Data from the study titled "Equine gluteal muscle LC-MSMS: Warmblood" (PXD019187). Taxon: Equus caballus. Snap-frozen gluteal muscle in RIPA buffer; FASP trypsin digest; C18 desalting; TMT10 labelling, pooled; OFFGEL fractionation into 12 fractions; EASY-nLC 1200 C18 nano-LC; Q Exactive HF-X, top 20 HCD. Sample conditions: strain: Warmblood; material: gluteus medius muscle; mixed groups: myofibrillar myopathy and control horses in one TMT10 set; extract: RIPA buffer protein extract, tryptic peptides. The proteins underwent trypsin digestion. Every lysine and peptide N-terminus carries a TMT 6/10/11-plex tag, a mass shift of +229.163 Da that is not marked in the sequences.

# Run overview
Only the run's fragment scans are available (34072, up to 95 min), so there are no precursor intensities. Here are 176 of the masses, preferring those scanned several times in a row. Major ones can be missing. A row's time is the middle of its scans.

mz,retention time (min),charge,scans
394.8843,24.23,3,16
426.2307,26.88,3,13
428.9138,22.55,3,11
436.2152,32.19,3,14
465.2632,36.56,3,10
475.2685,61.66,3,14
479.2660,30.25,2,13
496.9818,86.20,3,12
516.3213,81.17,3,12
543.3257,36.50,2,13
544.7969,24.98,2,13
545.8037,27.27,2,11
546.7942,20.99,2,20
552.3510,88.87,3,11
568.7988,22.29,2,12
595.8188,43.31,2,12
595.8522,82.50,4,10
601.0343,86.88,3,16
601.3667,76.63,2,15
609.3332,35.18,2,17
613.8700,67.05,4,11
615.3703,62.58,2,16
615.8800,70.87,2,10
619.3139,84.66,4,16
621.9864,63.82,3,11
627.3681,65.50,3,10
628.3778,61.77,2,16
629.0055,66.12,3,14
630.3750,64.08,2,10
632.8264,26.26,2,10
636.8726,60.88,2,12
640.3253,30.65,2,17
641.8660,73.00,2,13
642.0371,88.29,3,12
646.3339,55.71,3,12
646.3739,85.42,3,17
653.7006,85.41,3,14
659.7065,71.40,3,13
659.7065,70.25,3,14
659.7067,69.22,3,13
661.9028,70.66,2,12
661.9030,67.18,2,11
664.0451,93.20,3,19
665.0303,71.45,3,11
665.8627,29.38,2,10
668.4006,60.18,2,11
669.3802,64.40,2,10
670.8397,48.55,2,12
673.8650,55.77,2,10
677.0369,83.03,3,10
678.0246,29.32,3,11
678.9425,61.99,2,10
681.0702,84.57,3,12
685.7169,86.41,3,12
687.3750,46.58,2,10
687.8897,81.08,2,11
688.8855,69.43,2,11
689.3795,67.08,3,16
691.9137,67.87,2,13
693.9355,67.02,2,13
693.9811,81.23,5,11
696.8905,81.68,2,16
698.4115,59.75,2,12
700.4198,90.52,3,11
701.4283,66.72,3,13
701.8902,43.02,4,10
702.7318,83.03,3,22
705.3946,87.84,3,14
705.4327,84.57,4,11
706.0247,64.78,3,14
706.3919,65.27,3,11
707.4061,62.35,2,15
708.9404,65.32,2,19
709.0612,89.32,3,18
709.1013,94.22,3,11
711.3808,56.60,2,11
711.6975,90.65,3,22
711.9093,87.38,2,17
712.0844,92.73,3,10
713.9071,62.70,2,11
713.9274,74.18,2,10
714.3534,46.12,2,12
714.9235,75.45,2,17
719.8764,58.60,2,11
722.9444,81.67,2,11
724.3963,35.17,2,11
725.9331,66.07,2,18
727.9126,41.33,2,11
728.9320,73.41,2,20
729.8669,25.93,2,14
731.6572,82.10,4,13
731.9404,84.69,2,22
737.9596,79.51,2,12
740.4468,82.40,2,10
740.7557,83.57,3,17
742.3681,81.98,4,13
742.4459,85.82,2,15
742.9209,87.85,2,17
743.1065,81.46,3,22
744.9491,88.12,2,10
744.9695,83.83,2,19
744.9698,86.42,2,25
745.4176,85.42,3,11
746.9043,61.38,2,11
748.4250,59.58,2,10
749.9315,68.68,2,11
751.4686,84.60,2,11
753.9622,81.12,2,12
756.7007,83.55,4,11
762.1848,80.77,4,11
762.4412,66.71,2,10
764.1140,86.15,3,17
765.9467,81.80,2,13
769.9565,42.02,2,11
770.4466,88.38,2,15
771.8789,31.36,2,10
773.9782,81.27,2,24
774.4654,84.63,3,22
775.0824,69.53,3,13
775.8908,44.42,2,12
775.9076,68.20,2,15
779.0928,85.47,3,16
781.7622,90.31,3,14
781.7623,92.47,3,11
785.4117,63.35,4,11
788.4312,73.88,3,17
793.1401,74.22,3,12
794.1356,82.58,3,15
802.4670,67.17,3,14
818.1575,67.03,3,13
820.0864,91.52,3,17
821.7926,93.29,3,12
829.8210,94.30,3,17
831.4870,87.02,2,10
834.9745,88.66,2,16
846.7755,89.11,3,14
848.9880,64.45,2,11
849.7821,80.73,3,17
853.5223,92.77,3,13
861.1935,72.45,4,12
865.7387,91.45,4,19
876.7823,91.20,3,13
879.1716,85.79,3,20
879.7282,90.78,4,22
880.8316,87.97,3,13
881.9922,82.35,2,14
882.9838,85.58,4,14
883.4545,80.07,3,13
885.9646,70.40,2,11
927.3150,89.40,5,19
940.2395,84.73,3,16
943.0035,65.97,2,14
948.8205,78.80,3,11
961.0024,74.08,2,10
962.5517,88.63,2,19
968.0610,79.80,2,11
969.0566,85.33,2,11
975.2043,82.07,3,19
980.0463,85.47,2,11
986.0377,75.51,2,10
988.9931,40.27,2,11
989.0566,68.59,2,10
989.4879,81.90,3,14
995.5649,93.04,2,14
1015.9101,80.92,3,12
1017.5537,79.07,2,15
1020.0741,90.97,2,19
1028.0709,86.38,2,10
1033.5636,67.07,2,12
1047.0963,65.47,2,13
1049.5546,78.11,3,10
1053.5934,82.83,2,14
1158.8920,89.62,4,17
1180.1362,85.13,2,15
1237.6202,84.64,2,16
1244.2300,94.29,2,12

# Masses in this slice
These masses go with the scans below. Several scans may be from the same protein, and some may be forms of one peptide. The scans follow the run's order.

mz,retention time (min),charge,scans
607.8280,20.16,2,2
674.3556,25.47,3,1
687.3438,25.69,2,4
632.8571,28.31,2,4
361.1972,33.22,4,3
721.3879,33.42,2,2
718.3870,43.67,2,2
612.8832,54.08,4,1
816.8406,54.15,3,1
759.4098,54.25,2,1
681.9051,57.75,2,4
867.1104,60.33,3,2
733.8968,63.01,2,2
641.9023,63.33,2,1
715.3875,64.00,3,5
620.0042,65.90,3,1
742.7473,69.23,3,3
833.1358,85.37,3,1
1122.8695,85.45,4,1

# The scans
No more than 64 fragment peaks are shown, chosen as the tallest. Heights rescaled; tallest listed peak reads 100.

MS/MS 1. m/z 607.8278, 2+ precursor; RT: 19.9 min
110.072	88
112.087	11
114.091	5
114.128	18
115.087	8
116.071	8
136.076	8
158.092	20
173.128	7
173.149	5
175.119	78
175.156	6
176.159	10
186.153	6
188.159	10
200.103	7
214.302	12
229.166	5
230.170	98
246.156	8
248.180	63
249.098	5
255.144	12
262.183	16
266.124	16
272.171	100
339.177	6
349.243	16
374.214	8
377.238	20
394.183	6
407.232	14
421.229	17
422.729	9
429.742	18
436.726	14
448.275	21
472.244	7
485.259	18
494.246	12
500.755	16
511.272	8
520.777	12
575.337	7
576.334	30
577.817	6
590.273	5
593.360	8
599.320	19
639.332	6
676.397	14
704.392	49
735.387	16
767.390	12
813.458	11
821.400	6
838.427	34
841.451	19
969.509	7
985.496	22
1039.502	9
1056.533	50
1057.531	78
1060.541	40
Matched peaks: 175.119 y1, 246.156 y2, 374.214 y3, 511.272 y4, 639.332 y5, 767.390 y6, 838.427 y7, 377.238 b1, 448.275 b2, 576.334 b3, 704.392 b4, 841.451 b5, 421.229 b5 2+, 969.509 b6, 485.259 b6 2+, 520.777 b7 2+, 158.092 y1-NH3, 494.246 y4-NH3, 821.400 y7-NH3, 349.243 a1, 676.397 a4, 813.458 a5, 599.320 p-NH3 2+, 394.183 internal-QQH, 110.072 immonium H, 112.087 immonium R-NH3, 230.170 cleaved tag
Likeliest peptide: FAQQHQAR - very strong, 99%
From: NADH dehydrogenase [ubiquinone] flavoprotein 1, mitochondrial (NDUFV1, A0A9L0R3F8)

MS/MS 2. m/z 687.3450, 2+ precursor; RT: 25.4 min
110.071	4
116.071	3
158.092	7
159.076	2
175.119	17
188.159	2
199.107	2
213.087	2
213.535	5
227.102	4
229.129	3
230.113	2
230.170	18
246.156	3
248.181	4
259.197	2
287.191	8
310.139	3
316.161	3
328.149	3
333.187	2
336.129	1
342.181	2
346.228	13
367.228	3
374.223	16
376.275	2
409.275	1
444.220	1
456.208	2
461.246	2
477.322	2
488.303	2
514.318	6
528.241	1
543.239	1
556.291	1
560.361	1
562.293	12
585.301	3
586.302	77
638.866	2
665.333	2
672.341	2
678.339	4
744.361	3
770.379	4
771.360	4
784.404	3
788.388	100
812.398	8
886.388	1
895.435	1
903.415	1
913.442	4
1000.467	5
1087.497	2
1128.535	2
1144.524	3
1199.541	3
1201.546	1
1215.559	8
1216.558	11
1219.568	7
Matched peaks: 175.119 y1, 246.156 y2, 333.187 y3, 461.246 y4, 562.293 y5, 788.388 y7, 903.415 y8, 1000.467 y9, 1087.497 y10, 287.191 b1, 374.223 b2, 586.302 b4, 812.398 b6, 913.442 b7, 1128.535 b9, 158.092 y1-NH3, 229.129 y2-NH3, 316.161 y3-NH3, 444.220 y4-NH3, 770.379 y7-H2O, 771.360 y7-NH3, 886.388 y8-NH3, 895.435 b7-H2O, 259.197 a1, 346.228 a2, 784.404 a6, 678.339 p-H2O 2+, 159.076 internal-SA, 199.107 internal-PE-CO, 213.087 internal-PD, 227.102 internal-PE, 230.113 internal-TQ, 310.139 internal-PDP, 328.149 internal-PET, 456.208 internal-PETQ, 543.239 internal-PETQS, 230.170 cleaved tag
Likeliest peptide: GSPDPETQSAR - very strong, 99%
From: NAD-dependent protein deacylase sirtuin-5, mitochondrial (SIRT5, A0A9L0T6A9)

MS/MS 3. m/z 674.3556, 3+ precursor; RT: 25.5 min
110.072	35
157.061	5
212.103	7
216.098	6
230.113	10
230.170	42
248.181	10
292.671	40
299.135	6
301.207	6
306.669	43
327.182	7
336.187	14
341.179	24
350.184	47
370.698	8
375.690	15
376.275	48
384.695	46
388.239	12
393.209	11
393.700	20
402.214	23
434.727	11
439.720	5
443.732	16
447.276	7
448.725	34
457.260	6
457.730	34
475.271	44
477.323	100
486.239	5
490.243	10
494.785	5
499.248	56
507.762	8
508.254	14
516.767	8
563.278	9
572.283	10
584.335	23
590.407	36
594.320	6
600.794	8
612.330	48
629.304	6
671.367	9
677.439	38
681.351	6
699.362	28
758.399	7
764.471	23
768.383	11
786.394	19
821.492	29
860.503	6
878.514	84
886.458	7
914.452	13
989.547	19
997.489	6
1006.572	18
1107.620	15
Matched peaks: 376.275 y1, 477.323 y2, 590.407 y3, 677.439 y4, 764.471 y5, 821.492 y6, 878.514 y7, 1006.572 y8, 1107.620 y9, 301.207 b1, 388.239 b2, 475.271 b3, 612.330 b4, 306.669 b4 2+, 699.362 b5, 350.184 b5 2+, 786.394 b6, 393.700 b6 2+, 914.452 b7, 457.730 b7 2+, 508.254 b8 2+, 572.283 b9 2+, 600.794 b10 2+, 629.304 b11 2+, 860.503 y7-H2O, 989.547 y8-NH3, 494.785 y8-H2O 2+, 457.260 b3-H2O, 594.320 b4-H2O, 681.351 b5-H2O, 341.179 b5-H2O 2+, 768.383 b6-H2O, 384.695 b6-H2O 2+, 448.725 b7-H2O 2+, 997.489 b8-H2O, 499.248 b8-H2O 2+, 563.278 b9-H2O 2+, 447.276 a3, 584.335 a4, 671.367 a5, 758.399 a6, 886.458 a7, 212.103 internal-QT-H2O, 216.098 internal-SQ, 230.113 internal-QT, 110.072 immonium H, 230.170 cleaved tag
Likeliest peptide: ASSHSSQTQGGSSITK - very strong, 99%
From: Prelamin-A/C (LMNA, A0A9L0R6R8)

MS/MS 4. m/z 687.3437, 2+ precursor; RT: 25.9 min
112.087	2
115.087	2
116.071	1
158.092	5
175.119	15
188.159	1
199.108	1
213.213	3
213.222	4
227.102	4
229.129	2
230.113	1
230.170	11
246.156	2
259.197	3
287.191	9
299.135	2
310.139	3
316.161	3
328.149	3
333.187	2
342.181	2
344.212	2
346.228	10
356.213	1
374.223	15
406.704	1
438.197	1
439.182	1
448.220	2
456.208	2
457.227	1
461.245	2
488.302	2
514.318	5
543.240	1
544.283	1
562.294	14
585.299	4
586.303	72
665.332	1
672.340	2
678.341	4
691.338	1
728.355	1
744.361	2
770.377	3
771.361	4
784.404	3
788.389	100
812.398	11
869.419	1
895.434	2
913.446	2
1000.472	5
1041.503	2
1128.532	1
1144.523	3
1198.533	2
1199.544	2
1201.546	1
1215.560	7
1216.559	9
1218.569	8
The same precursor as scan 2. Shared peaks include scan 2's b9, y1, y2, y3, y4, y5, y7 and y9.
Matched peaks: 175.119 y1, 246.156 y2, 333.187 y3, 461.245 y4, 562.294 y5, 691.338 y6, 788.389 y7, 1000.472 y9, 287.191 b1, 374.223 b2, 586.303 b4, 812.398 b6, 913.446 b7, 1041.503 b8, 1128.532 b9, 158.092 y1-NH3, 229.129 y2-NH3, 316.161 y3-NH3, 544.283 y5-H2O, 770.377 y7-H2O, 771.361 y7-NH3, 356.213 b2-H2O, 895.434 b7-H2O, 259.197 a1, 346.228 a2, 784.404 a6, 678.341 p-H2O 2+, 199.108 internal-PE-CO, 227.102 internal-PE, 230.113 internal-TQ, 310.139 internal-PDP, 328.149 internal-PET, 439.182 internal-PDPE, 456.208 internal-PETQ, 543.240 internal-PETQS, 112.087 immonium R-NH3, 230.170 cleaved tag
Likeliest peptide: GSPDPETQSAR - very strong, 99%
From: NAD-dependent protein deacylase sirtuin-5, mitochondrial (SIRT5, A0A9L0T6A9)

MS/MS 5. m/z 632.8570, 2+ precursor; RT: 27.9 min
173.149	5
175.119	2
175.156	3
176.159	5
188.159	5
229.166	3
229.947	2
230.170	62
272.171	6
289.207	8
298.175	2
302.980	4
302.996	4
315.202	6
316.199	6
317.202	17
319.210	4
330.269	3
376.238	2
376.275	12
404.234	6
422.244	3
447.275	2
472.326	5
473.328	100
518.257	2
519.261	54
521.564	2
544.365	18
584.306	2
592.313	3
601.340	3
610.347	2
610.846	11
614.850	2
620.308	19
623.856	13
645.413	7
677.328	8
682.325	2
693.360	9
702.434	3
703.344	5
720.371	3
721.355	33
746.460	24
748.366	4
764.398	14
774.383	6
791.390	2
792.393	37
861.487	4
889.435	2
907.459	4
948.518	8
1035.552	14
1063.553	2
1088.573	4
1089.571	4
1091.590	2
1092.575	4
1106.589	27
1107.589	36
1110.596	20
Matched peaks: 376.275 y1, 473.328 y2, 544.365 y3, 645.413 y4, 746.460 y5, 861.487 y6, 948.518 y7, 317.202 b1, 404.234 b2, 519.261 b3, 620.308 b4, 721.355 b5, 792.393 b6, 422.244 y6-H2O 2+, 703.344 b5-H2O, 774.383 b6-H2O, 289.207 a1, 376.238 a2, 592.313 a4, 693.360 a5, 764.398 a6, 623.856 p-H2O 2+, 230.170 cleaved tag
Likeliest peptide: SSDTTAPK - very strong, 99%
From: NADH dehydrogenase [ubiquinone] flavoprotein 1, mitochondrial (NDUFV1, A0A9L0R3F8)

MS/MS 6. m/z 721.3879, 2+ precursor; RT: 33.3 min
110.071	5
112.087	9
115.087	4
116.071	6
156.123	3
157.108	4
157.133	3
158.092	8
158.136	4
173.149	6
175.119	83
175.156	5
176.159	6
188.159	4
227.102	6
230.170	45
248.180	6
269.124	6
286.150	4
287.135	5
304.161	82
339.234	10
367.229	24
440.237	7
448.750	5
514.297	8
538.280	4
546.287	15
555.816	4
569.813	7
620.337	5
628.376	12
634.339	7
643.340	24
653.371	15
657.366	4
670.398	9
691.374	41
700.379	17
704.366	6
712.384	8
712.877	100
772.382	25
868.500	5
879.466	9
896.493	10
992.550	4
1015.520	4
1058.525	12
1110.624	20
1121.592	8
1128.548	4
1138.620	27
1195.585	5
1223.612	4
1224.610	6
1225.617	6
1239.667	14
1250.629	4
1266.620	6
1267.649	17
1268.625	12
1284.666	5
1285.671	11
Matched peaks: 175.119 y1, 304.161 y2, 546.287 y4, 772.382 y6, 538.280 y8 2+, 367.229 b1, 514.297 b2, 670.398 b3, 896.493 b5, 448.750 b5 2+, 1138.620 b7, 569.813 b7 2+, 634.339 b8 2+, 157.108 y1-H2O, 158.092 y1-NH3, 286.150 y2-H2O, 287.135 y2-NH3, 1058.525 y8-NH3, 653.371 b3-NH3, 879.466 b5-NH3, 440.237 b5-NH3 2+, 992.550 b6-NH3, 1121.592 b7-NH3, 1250.629 b8-NH3, 339.234 a1, 868.500 a5, 1110.624 a7, 712.384 p-H2O 2+, 712.877 p-NH3 2+, 227.102 internal-PE, 110.071 immonium H, 112.087 immonium R-NH3, 230.170 cleaved tag
Likeliest peptide: HFRPELEER - very strong, 99%
From: NADH dehydrogenase [ubiquinone] flavoprotein 1, mitochondrial (NDUFV1, A0A9L0R3F8)

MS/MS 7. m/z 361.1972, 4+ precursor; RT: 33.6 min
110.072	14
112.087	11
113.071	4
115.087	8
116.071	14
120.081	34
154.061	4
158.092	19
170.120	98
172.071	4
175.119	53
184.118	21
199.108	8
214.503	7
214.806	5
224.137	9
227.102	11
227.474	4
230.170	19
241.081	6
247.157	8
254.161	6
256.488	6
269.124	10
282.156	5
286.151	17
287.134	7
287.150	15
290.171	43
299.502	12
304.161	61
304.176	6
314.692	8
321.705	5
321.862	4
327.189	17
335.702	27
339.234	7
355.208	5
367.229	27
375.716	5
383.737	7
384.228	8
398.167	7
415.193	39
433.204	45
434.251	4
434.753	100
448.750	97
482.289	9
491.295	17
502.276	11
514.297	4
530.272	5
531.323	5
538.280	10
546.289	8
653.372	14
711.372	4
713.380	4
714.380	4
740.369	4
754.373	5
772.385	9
The same neutral mass as scan 6, in a different charge state and at about the same time. Recurring here: that scan's b1, b2, b5 2+, y1, y2, y4, y6 and y8 2+.
Matched peaks: 175.119 y1, 304.161 y2, 433.204 y3, 546.289 y4, 772.385 y6, 538.280 y8 2+, 367.229 b1, 184.118 b1 2+, 514.297 b2, 335.702 b3 2+, 224.137 b3 3+, 384.228 b4 2+, 256.488 b4 3+, 448.750 b5 2+, 299.502 b5 3+, 158.092 y1-NH3, 286.151 y2-H2O, 287.134 y2-NH3, 415.193 y3-H2O, 754.373 y6-H2O, 653.372 b3-NH3, 327.189 b3-NH3 2+, 375.716 b4-NH3 2+, 339.234 a1, 199.108 internal-PE-CO, 227.102 internal-PE, 254.161 internal-RP, 304.176 internal-FR, 530.272 internal-FRPE, 110.072 immonium H, 112.087 immonium R-NH3, 120.081 immonium F, 230.170 cleaved tag
Likeliest peptide: HFRPELEER - very strong, 99%
From: NADH dehydrogenase [ubiquinone] flavoprotein 1, mitochondrial (NDUFV1, A0A9L0R3F8)

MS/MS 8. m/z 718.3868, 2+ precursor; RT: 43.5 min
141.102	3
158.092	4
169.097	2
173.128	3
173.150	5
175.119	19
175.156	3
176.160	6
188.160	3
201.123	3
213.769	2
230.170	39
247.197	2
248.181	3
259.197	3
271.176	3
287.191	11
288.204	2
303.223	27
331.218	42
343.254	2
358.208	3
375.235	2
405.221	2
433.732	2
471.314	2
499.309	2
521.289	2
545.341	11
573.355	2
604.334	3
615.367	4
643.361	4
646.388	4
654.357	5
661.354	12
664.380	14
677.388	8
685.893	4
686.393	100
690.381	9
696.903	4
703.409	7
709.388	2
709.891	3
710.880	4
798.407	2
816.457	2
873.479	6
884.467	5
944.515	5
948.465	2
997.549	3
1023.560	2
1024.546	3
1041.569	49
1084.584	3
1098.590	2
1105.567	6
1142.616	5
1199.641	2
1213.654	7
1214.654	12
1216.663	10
Matched peaks: 175.119 y1, 288.204 y2, 375.235 y3, 545.341 y5, 646.388 y6, 1105.567 y11, 331.218 b1, 499.309 b3, 643.361 b5, 948.465 b8, 158.092 y1-NH3, 271.176 y2-NH3, 358.208 y3-NH3, 816.457 y8-CH4SO, 873.479 y9-CH4SO, 944.515 y10-CH4SO, 1041.569 y11-CH4SO, 884.467 b8-CH4SO, 997.549 b9-CH4SO, 1084.584 b10-CH4SO, 303.223 a1, 471.314 a3, 615.367 a5, 686.393 p-CH4SO 2+, 709.388 p-H2O 2+, 230.170 cleaved tag, 709.891 p-H2O 2+ 13C
Likeliest peptide: TPAGSM(ox)TGISIR - very strong, 99%
From: Nucleoporin NUP188 (NUP188, A0A9L0RLN4)

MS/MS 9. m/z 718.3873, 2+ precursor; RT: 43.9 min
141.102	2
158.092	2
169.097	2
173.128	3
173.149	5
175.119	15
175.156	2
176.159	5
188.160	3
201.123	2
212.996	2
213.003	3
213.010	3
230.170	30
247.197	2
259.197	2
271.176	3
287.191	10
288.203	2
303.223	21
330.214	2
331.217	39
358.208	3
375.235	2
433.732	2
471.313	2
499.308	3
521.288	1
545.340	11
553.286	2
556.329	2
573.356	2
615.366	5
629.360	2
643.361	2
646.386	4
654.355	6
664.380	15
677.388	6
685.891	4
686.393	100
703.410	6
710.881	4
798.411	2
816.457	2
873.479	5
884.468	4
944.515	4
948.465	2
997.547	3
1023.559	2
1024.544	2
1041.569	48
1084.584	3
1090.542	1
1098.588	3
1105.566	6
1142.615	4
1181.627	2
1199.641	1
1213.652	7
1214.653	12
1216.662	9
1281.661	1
Same precursor as scan 8 and at about the same time. Shared peaks include scan 8's b5, b8, y1, y2, y3, y5, y6 and y11.
Matched peaks: 175.119 y1, 288.203 y2, 375.235 y3, 545.340 y5, 646.386 y6, 1105.566 y11, 553.286 y11 2+, 331.217 b1, 499.308 b3, 556.329 b4, 643.361 b5, 948.465 b8, 158.092 y1-NH3, 271.176 y2-NH3, 358.208 y3-NH3, 629.360 y6-NH3, 816.457 y8-CH4SO, 873.479 y9-CH4SO, 944.515 y10-CH4SO, 1041.569 y11-CH4SO, 521.288 y11-CH4SO 2+, 884.468 b8-CH4SO, 997.547 b9-CH4SO, 1084.584 b10-CH4SO, 303.223 a1, 471.313 a3, 615.366 a5, 686.393 p-CH4SO 2+, 230.170 cleaved tag
Likeliest peptide: TPAGSM(ox)TGISIR - very strong, 99%
From: Nucleoporin NUP188 (NUP188, A0A9L0RLN4)

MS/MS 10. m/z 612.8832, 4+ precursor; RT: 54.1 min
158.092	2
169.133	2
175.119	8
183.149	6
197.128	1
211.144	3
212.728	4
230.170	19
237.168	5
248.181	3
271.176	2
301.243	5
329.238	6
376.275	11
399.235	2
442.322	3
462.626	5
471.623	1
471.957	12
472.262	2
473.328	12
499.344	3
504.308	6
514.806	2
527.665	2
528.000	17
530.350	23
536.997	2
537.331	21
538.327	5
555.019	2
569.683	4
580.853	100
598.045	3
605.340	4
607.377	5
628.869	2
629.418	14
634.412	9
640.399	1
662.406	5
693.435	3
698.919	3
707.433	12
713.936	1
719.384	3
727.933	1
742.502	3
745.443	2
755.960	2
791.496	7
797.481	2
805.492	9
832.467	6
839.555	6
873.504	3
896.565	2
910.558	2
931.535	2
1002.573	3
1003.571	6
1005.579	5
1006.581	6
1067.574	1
Matched peaks: 376.275 y1, 473.328 y2, 237.168 y2 2+, 530.350 y3, 629.418 y4, 742.502 y5, 839.555 y6, 472.262 b6 2+, 707.433 b8 2+, 471.957 b8 3+, 755.960 b9 2+, 504.308 b9 3+, 805.492 b10 2+, 537.331 b10 3+, 569.683 b11 3+, 910.558 b12 2+, 607.377 b12 3+, 640.399 b13 3+, 698.919 b8-NH3 2+, 230.170 cleaved tag
Likeliest peptide: LRNESNLKPVPIVGPK - very strong, 99%
From: Saccharopine dehydrogenase-like oxidoreductase (SCCPDH, F6VHF2)

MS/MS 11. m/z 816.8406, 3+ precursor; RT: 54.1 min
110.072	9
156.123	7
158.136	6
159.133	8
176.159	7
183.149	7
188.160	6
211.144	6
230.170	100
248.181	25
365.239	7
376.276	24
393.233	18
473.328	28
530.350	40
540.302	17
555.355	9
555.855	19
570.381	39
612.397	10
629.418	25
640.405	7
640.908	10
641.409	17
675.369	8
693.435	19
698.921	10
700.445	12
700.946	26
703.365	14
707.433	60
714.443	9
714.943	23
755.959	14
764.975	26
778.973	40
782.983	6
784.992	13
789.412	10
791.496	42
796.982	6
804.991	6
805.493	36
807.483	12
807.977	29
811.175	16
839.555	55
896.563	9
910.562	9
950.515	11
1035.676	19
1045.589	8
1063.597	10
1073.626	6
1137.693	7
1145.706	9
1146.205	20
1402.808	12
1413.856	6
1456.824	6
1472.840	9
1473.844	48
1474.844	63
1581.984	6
The same neutral mass as scan 10, at another charge and at about the same time. Shared peaks include that scan's b9 2+, b10 2+, b12 2+, y1, y2, y3, y4 and y6.
Matched peaks: 376.276 y1, 473.328 y2, 530.350 y3, 629.418 y4, 839.555 y6, 1035.676 y8, 1413.856 b8, 707.433 b8 2+, 755.959 b9 2+, 805.493 b10 2+, 910.562 b12 2+, 612.397 y4-NH3, 698.921 b8-NH3 2+, 796.982 b10-NH3 2+, 811.175 p-NH3 3+, 230.170 cleaved tag
Likeliest peptide: LRNESNLKPVPIVGPK - strong, 90%
From: Saccharopine dehydrogenase-like oxidoreductase (SCCPDH, F6VHF2)

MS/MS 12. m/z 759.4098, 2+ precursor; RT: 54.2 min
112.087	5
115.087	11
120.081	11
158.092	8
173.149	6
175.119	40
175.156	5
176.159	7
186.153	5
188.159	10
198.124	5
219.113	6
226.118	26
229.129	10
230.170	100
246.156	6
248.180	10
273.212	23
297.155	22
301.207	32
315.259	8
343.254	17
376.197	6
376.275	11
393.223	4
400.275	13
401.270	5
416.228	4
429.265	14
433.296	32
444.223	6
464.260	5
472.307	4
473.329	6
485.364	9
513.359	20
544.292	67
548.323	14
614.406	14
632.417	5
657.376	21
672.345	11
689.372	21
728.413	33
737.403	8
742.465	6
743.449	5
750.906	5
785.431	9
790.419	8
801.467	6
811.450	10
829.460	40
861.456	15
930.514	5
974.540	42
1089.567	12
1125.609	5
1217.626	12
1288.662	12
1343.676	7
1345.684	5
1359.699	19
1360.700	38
Matched peaks: 175.119 y1, 246.156 y2, 393.223 y3, 464.260 y4, 689.372 y6, 790.419 y7, 861.456 y8, 974.540 y9, 1089.567 y10, 1217.626 y11, 301.207 b1, 429.265 b2, 544.292 b3, 657.376 b4, 728.413 b5, 829.460 b6, 1125.609 b9, 158.092 y1-NH3, 229.129 y2-NH3, 376.197 y3-NH3, 672.345 y6-NH3, 811.450 b6-H2O, 273.212 a1, 401.270 a2, 801.467 a6, 750.906 p-NH3 2+, 198.124 internal-PQ-CO, 219.113 internal-AF, 226.118 internal-PQ, 297.155 internal-PQA, 444.223 internal-PQAF, 112.087 immonium R-NH3, 120.081 immonium F, 230.170 cleaved tag
Likeliest peptide: AQDLATPQAFAR - very strong, 99%
From: NAD-dependent protein deacylase sirtuin-5, mitochondrial (SIRT5, A0A9L0T6A9)

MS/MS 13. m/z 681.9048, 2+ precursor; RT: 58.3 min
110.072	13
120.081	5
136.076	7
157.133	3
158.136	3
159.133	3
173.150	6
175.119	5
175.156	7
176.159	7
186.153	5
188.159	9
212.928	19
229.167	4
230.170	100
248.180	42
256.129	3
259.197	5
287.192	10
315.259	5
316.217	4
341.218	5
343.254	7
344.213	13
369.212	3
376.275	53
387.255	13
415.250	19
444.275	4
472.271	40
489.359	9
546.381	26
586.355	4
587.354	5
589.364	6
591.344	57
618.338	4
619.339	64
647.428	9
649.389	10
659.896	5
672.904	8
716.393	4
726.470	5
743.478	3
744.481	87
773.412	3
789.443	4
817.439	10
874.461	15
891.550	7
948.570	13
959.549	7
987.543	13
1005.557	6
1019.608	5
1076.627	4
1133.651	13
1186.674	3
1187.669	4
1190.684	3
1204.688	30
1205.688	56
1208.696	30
Matched peaks: 376.275 y1, 489.359 y2, 546.381 y3, 647.428 y4, 744.481 y5, 891.550 y6, 948.570 y7, 1019.608 y8, 1076.627 y9, 287.192 b1, 344.213 b2, 415.250 b3, 472.271 b4, 619.339 b5, 716.393 b6, 817.439 b7, 874.461 b8, 987.543 b9, 726.470 y5-H2O, 259.197 a1, 316.217 a2, 387.255 a3, 444.275 a4, 591.344 a5, 789.443 a7, 959.549 a9, 672.904 p-H2O 2+, 256.129 internal-PTG, 369.212 internal-PTGL, 120.081 immonium F, 230.170 cleaved tag
Likeliest peptide: GGAGFPTGLK - very strong, 99%
From: NADH dehydrogenase [ubiquinone] flavoprotein 1, mitochondrial (NDUFV1, A0A9L0R3F8)

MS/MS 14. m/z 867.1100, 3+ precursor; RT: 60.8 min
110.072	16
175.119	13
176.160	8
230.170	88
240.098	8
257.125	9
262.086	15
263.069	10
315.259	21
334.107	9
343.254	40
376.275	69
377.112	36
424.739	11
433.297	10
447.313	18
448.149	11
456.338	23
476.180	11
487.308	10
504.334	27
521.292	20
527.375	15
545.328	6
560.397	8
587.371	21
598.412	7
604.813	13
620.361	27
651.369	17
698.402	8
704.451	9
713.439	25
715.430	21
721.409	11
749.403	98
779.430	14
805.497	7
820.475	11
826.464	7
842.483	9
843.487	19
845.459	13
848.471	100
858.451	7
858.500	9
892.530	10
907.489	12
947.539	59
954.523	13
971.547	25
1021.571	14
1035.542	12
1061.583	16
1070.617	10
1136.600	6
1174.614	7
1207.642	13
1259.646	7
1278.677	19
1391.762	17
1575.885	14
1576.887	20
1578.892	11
Matched peaks: nothing assigned
Likeliest peptide: no peptide assigned

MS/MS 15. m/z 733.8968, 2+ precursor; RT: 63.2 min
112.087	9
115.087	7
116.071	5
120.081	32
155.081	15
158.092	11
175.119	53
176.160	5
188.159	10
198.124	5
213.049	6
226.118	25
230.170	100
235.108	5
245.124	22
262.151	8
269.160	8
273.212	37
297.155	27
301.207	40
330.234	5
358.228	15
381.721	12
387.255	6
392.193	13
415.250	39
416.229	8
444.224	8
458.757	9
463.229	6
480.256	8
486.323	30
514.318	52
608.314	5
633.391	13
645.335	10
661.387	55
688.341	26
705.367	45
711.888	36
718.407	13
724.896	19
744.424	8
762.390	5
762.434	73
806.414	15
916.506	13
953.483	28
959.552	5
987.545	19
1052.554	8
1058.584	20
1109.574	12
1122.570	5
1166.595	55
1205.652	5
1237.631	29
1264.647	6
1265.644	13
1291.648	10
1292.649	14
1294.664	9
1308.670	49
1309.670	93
Matched peaks: 175.119 y1, 262.151 y2, 480.256 y4, 608.314 y6, 705.367 y7, 806.414 y8, 953.483 y9, 1052.554 y10, 1109.574 y11, 1166.595 y12, 301.207 b1, 358.228 b2, 415.250 b3, 514.318 b4, 661.387 b5, 762.434 b6, 916.506 b8, 987.545 b9, 1058.584 b10, 1205.652 b11, 158.092 y1-NH3, 245.124 y2-NH3, 392.193 y3-NH3, 463.229 y4-NH3, 688.341 y7-NH3, 744.424 b6-H2O, 273.212 a1, 330.234 a2, 387.255 a3, 486.323 a4, 633.391 a5, 959.552 a9, 724.896 p-H2O 2+, 155.081 internal-PG, 226.118 internal-PGA, 235.108 internal-FS, 297.155 internal-PGAA, 444.224 internal-PGAAF, 112.087 immonium R-NH3, 120.081 immonium F, 230.170 cleaved tag
Likeliest peptide: AGGVFTPGAAFSR - very strong, 99%
From: Saccharopine dehydrogenase-like oxidoreductase (SCCPDH, F6VHF2)

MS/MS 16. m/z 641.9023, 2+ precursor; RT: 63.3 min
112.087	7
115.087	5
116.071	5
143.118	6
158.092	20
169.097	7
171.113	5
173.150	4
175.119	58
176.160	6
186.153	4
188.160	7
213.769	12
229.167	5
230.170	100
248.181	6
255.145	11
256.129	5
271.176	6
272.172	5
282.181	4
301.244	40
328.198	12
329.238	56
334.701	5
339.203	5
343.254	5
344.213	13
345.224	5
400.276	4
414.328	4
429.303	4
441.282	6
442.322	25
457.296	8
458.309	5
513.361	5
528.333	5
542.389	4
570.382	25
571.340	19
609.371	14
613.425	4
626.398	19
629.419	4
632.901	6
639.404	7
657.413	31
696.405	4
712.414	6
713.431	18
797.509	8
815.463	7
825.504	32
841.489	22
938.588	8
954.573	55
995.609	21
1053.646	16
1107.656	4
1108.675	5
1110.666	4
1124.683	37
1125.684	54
Matched peaks: 175.119 y1, 345.224 y3, 458.309 y4, 626.398 y6, 713.431 y7, 841.489 y8, 954.573 y9, 329.238 b1, 442.322 b2, 570.382 b3, 657.413 b4, 825.504 b6, 938.588 b7, 995.609 b8, 158.092 y1-NH3, 271.176 y2-NH3, 328.198 y3-NH3, 441.282 y4-NH3, 609.371 y6-NH3, 696.405 y7-NH3, 639.404 b4-H2O, 301.244 a1, 414.328 a2, 542.389 a3, 629.419 a4, 797.509 a6, 632.901 p-H2O 2+, 143.118 internal-LG-CO, 169.097 internal-PA, 171.113 internal-LG, 256.129 internal-SPA, 282.181 internal-PAL, 339.203 internal-PALG, 112.087 immonium R-NH3, 230.170 cleaved tag
Likeliest peptide: VLQSPALGLR - very strong, 99%
From: Ras GTPase-activating-like protein IQGAP1 (IQGAP1, A0A3Q2HXB2)

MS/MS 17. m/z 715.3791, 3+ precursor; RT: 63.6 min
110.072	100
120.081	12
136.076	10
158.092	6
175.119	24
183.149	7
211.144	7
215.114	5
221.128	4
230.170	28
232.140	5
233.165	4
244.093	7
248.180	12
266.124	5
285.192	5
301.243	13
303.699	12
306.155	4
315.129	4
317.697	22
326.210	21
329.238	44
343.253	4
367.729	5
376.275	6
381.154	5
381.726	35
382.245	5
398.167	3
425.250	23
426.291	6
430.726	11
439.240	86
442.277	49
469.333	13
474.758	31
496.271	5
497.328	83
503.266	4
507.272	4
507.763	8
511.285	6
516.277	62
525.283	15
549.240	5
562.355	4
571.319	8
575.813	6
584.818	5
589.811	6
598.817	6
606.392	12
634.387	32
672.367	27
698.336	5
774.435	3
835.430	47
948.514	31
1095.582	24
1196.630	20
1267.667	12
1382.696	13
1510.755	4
Matched peaks: 175.119 y1, 232.140 y2, 442.277 y4, 571.319 y5, 672.367 y6, 835.430 y7, 1095.582 y9, 1267.667 y11, 1382.696 y12, 1510.755 y13, 329.238 b1, 426.291 b2, 497.328 b3, 634.387 b4, 317.697 b4 2+, 381.726 b5 2+, 439.240 b6 2+, 948.514 b7, 474.758 b7 2+, 525.283 b8 2+, 1196.630 b9, 598.817 b9 2+, 158.092 y1-NH3, 215.114 y2-NH3, 425.250 y4-NH3, 430.726 b6-NH3 2+, 516.277 b8-H2O 2+, 589.811 b9-H2O 2+, 301.243 a1, 469.333 a3, 606.392 a4, 183.149 internal-PL-CO, 211.144 internal-PL, 244.093 internal-QD, 266.124 internal-HQ, 306.155 internal-PAH, 315.129 internal-QDA, 381.154 internal-HQD, 549.240 internal-PAHQD, 110.072 immonium H, 120.081 immonium F, 136.076 immonium Y, 230.170 cleaved tag
Likeliest peptide: VPAHQDATFLYTEPLGR - very strong, 99%
From: Nucleoporin NUP188 (NUP188, A0A9L0RLN4)

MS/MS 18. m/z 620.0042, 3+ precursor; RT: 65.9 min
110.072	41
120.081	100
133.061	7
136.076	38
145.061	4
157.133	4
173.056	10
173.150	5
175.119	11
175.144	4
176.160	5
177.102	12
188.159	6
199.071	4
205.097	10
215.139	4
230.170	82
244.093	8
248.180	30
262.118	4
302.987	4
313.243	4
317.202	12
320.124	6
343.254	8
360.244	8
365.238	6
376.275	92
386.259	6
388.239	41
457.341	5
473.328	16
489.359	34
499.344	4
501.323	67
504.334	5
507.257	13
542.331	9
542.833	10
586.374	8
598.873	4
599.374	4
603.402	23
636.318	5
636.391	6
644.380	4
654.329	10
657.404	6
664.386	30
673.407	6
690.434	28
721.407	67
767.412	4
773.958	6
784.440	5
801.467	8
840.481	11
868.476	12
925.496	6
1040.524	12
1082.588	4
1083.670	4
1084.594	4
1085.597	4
Matched peaks: 376.275 y1, 489.359 y2, 603.402 y3, 690.434 y4, 317.202 b1, 388.239 b2, 501.323 b3, 664.386 b4, 721.407 b5, 868.476 b6, 925.496 b7, 1040.524 b8, 586.374 y3-NH3, 673.407 y4-NH3, 801.467 y5-NH3, 360.244 a2, 473.328 a3, 636.391 a4, 840.481 a6, 145.061 internal-GD-CO, 173.056 internal-GD, 177.102 internal-GF-CO, 205.097 internal-GF, 244.093 internal-DQ, 262.118 internal-GFG, 320.124 internal-FGD, 120.081 immonium F, 136.076 immonium Y, 230.170 cleaved tag
Likeliest peptide: SAIYGFGDQSNLK - very strong, 99%
From: Saccharopine dehydrogenase-like oxidoreductase (SCCPDH, F6VHF2)

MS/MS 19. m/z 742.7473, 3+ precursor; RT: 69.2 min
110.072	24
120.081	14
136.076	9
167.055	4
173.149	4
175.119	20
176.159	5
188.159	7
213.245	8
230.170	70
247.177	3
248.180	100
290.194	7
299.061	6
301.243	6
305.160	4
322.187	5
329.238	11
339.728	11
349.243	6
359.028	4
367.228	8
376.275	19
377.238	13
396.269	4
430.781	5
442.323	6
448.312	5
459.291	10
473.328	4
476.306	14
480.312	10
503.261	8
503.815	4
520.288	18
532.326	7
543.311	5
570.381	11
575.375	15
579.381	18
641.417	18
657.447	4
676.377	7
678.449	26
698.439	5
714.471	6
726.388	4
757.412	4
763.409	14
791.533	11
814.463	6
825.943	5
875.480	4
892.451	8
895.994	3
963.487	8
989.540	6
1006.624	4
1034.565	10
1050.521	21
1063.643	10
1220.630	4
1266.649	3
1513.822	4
Matched peaks: 175.119 y1, 322.187 y2, 520.288 y4, 676.377 y6, 763.409 y7, 892.451 y8, 963.487 y9, 1050.521 y10, 1220.630 y12, 367.228 b1, 480.312 b2, 579.381 b3, 290.194 b3 2+, 678.449 b4, 339.728 b4 2+, 791.533 b5, 396.269 b5 2+, 1006.624 b8, 503.815 b8 2+, 1063.643 b9, 532.326 b9 2+, 305.160 y2-NH3, 503.261 y4-NH3, 430.781 b6-H2O 2+, 459.291 b7-H2O 2+, 110.072 immonium H, 120.081 immonium F, 230.170 cleaved tag
Likeliest peptide: HIVVISGAGISAESGVPTFR - very strong, 99%
From: NAD-dependent protein deacylase sirtuin-5, mitochondrial (SIRT5, A0A9L0T6A9)

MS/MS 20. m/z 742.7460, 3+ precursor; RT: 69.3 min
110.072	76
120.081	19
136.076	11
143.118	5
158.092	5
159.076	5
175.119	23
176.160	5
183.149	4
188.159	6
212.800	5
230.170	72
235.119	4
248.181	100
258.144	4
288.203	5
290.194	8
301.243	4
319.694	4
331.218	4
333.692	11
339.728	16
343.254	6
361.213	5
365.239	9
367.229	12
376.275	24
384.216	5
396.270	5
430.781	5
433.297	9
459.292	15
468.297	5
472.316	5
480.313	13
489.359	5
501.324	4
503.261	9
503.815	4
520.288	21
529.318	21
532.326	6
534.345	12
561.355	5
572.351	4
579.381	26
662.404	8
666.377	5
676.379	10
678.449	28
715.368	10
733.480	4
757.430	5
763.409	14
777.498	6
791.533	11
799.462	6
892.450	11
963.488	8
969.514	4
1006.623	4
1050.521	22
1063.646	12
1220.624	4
The same precursor as scan 19 and at about the same time. Recurring here: scan 19's y1, y4, y6, y7, y8, y9, y10 and y12.
Matched peaks: 175.119 y1, 520.288 y4, 676.379 y6, 763.409 y7, 892.450 y8, 963.488 y9, 1050.521 y10, 1220.624 y12, 367.229 b1, 480.313 b2, 579.381 b3, 290.194 b3 2+, 678.449 b4, 339.728 b4 2+, 791.533 b5, 396.270 b5 2+, 468.297 b7 2+, 1006.623 b8, 503.815 b8 2+, 1063.646 b9, 532.326 b9 2+, 158.092 y1-NH3, 503.261 y4-NH3, 430.781 b6-H2O 2+, 459.292 b7-H2O 2+, 159.076 internal-SA, 258.144 internal-ISG, 110.072 immonium H, 120.081 immonium F, 230.170 cleaved tag
Likeliest peptide: HIVVISGAGISAESGVPTFR - very strong, 99%
From: NAD-dependent protein deacylase sirtuin-5, mitochondrial (SIRT5, A0A9L0T6A9)

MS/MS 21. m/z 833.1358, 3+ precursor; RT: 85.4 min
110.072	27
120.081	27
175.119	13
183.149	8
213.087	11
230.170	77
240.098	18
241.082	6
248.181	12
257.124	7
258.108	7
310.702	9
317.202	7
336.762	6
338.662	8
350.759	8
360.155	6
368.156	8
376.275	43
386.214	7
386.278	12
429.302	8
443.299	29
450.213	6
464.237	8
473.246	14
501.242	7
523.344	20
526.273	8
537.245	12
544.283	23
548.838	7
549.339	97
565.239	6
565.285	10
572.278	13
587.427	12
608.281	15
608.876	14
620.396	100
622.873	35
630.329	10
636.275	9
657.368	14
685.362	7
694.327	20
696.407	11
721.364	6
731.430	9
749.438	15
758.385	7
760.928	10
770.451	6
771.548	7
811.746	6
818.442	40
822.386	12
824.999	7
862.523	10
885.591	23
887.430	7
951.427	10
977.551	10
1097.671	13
Matched peaks: 376.275 y1, 523.344 y2, 620.396 y3, 310.702 y3 2+, 749.438 y4, 862.523 y5, 977.551 y6, 758.385 y10 2+, 587.427 b1, 350.759 b2 2+, 771.548 b3, 386.278 b3 2+, 885.591 b4, 443.299 b4 2+, 1097.671 b6, 549.339 b6 2+, 622.873 b7 2+, 696.407 b8 2+, 760.928 b9 2+, 818.442 b10 2+, 731.430 y4-H2O, 213.087 internal-PD, 360.155 internal-PDF, 120.081 immonium F, 230.170 cleaved tag
Likeliest peptide: KIANPDFFEDLEPFK - very strong, 99%
From: Calnexin (CANX, F6SPH9)

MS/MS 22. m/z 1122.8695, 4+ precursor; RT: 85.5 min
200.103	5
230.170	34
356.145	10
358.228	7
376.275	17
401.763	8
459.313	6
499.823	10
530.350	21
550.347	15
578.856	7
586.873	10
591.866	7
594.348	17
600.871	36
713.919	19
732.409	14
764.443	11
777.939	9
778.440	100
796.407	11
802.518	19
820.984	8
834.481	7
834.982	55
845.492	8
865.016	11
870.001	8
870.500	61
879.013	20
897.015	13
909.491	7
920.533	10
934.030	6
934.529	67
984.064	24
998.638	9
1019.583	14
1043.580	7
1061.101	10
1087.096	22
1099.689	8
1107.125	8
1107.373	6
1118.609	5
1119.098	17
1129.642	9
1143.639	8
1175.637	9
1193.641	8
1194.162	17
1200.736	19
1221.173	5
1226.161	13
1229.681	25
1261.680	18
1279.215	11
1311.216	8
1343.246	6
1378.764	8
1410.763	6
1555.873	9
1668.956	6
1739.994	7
Matched peaks: 376.275 y1, 594.348 y3, 796.407 y5, 909.491 y6, 1193.641 y9, 897.015 y12 2+, 1119.098 y17 2+, 1175.637 y18 2+, 1226.161 y19 2+, 1261.680 y20 2+, 1311.216 y21 2+, 1410.763 y23 2+, 358.228 b1, 802.518 b3, 401.763 b3 2+, 998.638 b5, 499.823 b5 2+, 1099.689 b6, 550.347 b6 2+, 1200.736 b7, 600.871 b7 2+, 713.919 b9 2+, 1555.873 b10, 778.440 b10 2+, 1668.956 b11, 834.982 b11 2+, 1739.994 b12, 870.500 b12 2+, 934.529 b13 2+, 984.064 b14 2+, 1019.583 b15 2+, 459.313 y2-CH4SO, 530.350 y3-CH4SO, 732.409 y5-CH4SO, 845.492 y6-CH4SO, 1129.642 y9-CH4SO, 865.016 y12-CH4SO 2+, 1087.096 y17-CH4SO 2+, 1143.639 y18-CH4SO 2+, 1194.162 y19-CH4SO 2+, 1229.681 y20-CH4SO 2+, 1279.215 y21-CH4SO 2+, 1378.764 y23-CH4SO 2+, 591.866 b7-H2O 2+, 1061.101 b16-H2O 2+, 1118.609 p-NH3 4+, 200.103 internal-AQ, 356.145 internal-PEE, 230.170 cleaved tag
Likeliest peptide: QSKPVTTPEEIAQVATISANGDKEIGNIISDAM(ox)K - very strong, 99%
From: 60 kDa heat shock protein, mitochondrial (HSPD1, A0A9L0S8L8)

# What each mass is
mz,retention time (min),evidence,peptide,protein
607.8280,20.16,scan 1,FAQQHQAR,NDUFV1
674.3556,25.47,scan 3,ASSHSSQTQGGSSITK,LMNA
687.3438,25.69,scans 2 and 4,GSPDPETQSAR,SIRT5
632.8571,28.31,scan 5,SSDTTAPK,NDUFV1
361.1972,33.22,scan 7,HFRPELEER,NDUFV1
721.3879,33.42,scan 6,HFRPELEER,NDUFV1
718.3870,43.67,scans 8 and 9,TPAGSM(ox)TGISIR,NUP188
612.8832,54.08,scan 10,LRNESNLKPVPIVGPK,SCCPDH
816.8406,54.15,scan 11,LRNESNLKPVPIVGPK,SCCPDH
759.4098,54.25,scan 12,AQDLATPQAFAR,SIRT5
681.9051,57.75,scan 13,GGAGFPTGLK,NDUFV1
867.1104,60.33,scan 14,unknown,-
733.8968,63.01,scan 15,AGGVFTPGAAFSR,SCCPDH
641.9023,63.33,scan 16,VLQSPALGLR,IQGAP1
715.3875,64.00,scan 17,VPAHQDATFLYTEPLGR,NUP188
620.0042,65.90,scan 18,SAIYGFGDQSNLK,SCCPDH
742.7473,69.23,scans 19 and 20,HIVVISGAGISAESGVPTFR,SIRT5
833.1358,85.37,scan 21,KIANPDFFEDLEPFK,CANX
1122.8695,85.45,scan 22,QSKPVTTPEEIAQVATISANGDKEIGNIISDAM(ox)K,HSPD1

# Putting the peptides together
- Scans 1, 5, 6, 7 and 13: 4 peptides of NADH dehydrogenase [ubiquinone] flavoprotein 1, mitochondrial (NDUFV1, A0A9L0R3F8). These scans cover residues 21-28, 89-98, 441-449 and 453-460 of its 538 residues.
- Scans 2, 4, 12, 19 and 20: 3 peptides of NAD-dependent protein deacylase sirtuin-5, mitochondrial (SIRT5, A0A9L0T6A9). These scans cover residues 52-71, 82-93 and 188-198 of its 318 residues.
- Scans 8, 9 and 17: 2 peptides of Nucleoporin NUP188 (NUP188, A0A9L0RLN4). These scans cover residues 234-250 and 286-297 of its 2098 residues.
- Scans 10, 11, 15 and 18: 3 peptides of Saccharopine dehydrogenase-like oxidoreductase (SCCPDH, F6VHF2). These scans cover residues 334-346, 348-363 and 530-542 of its 564 residues.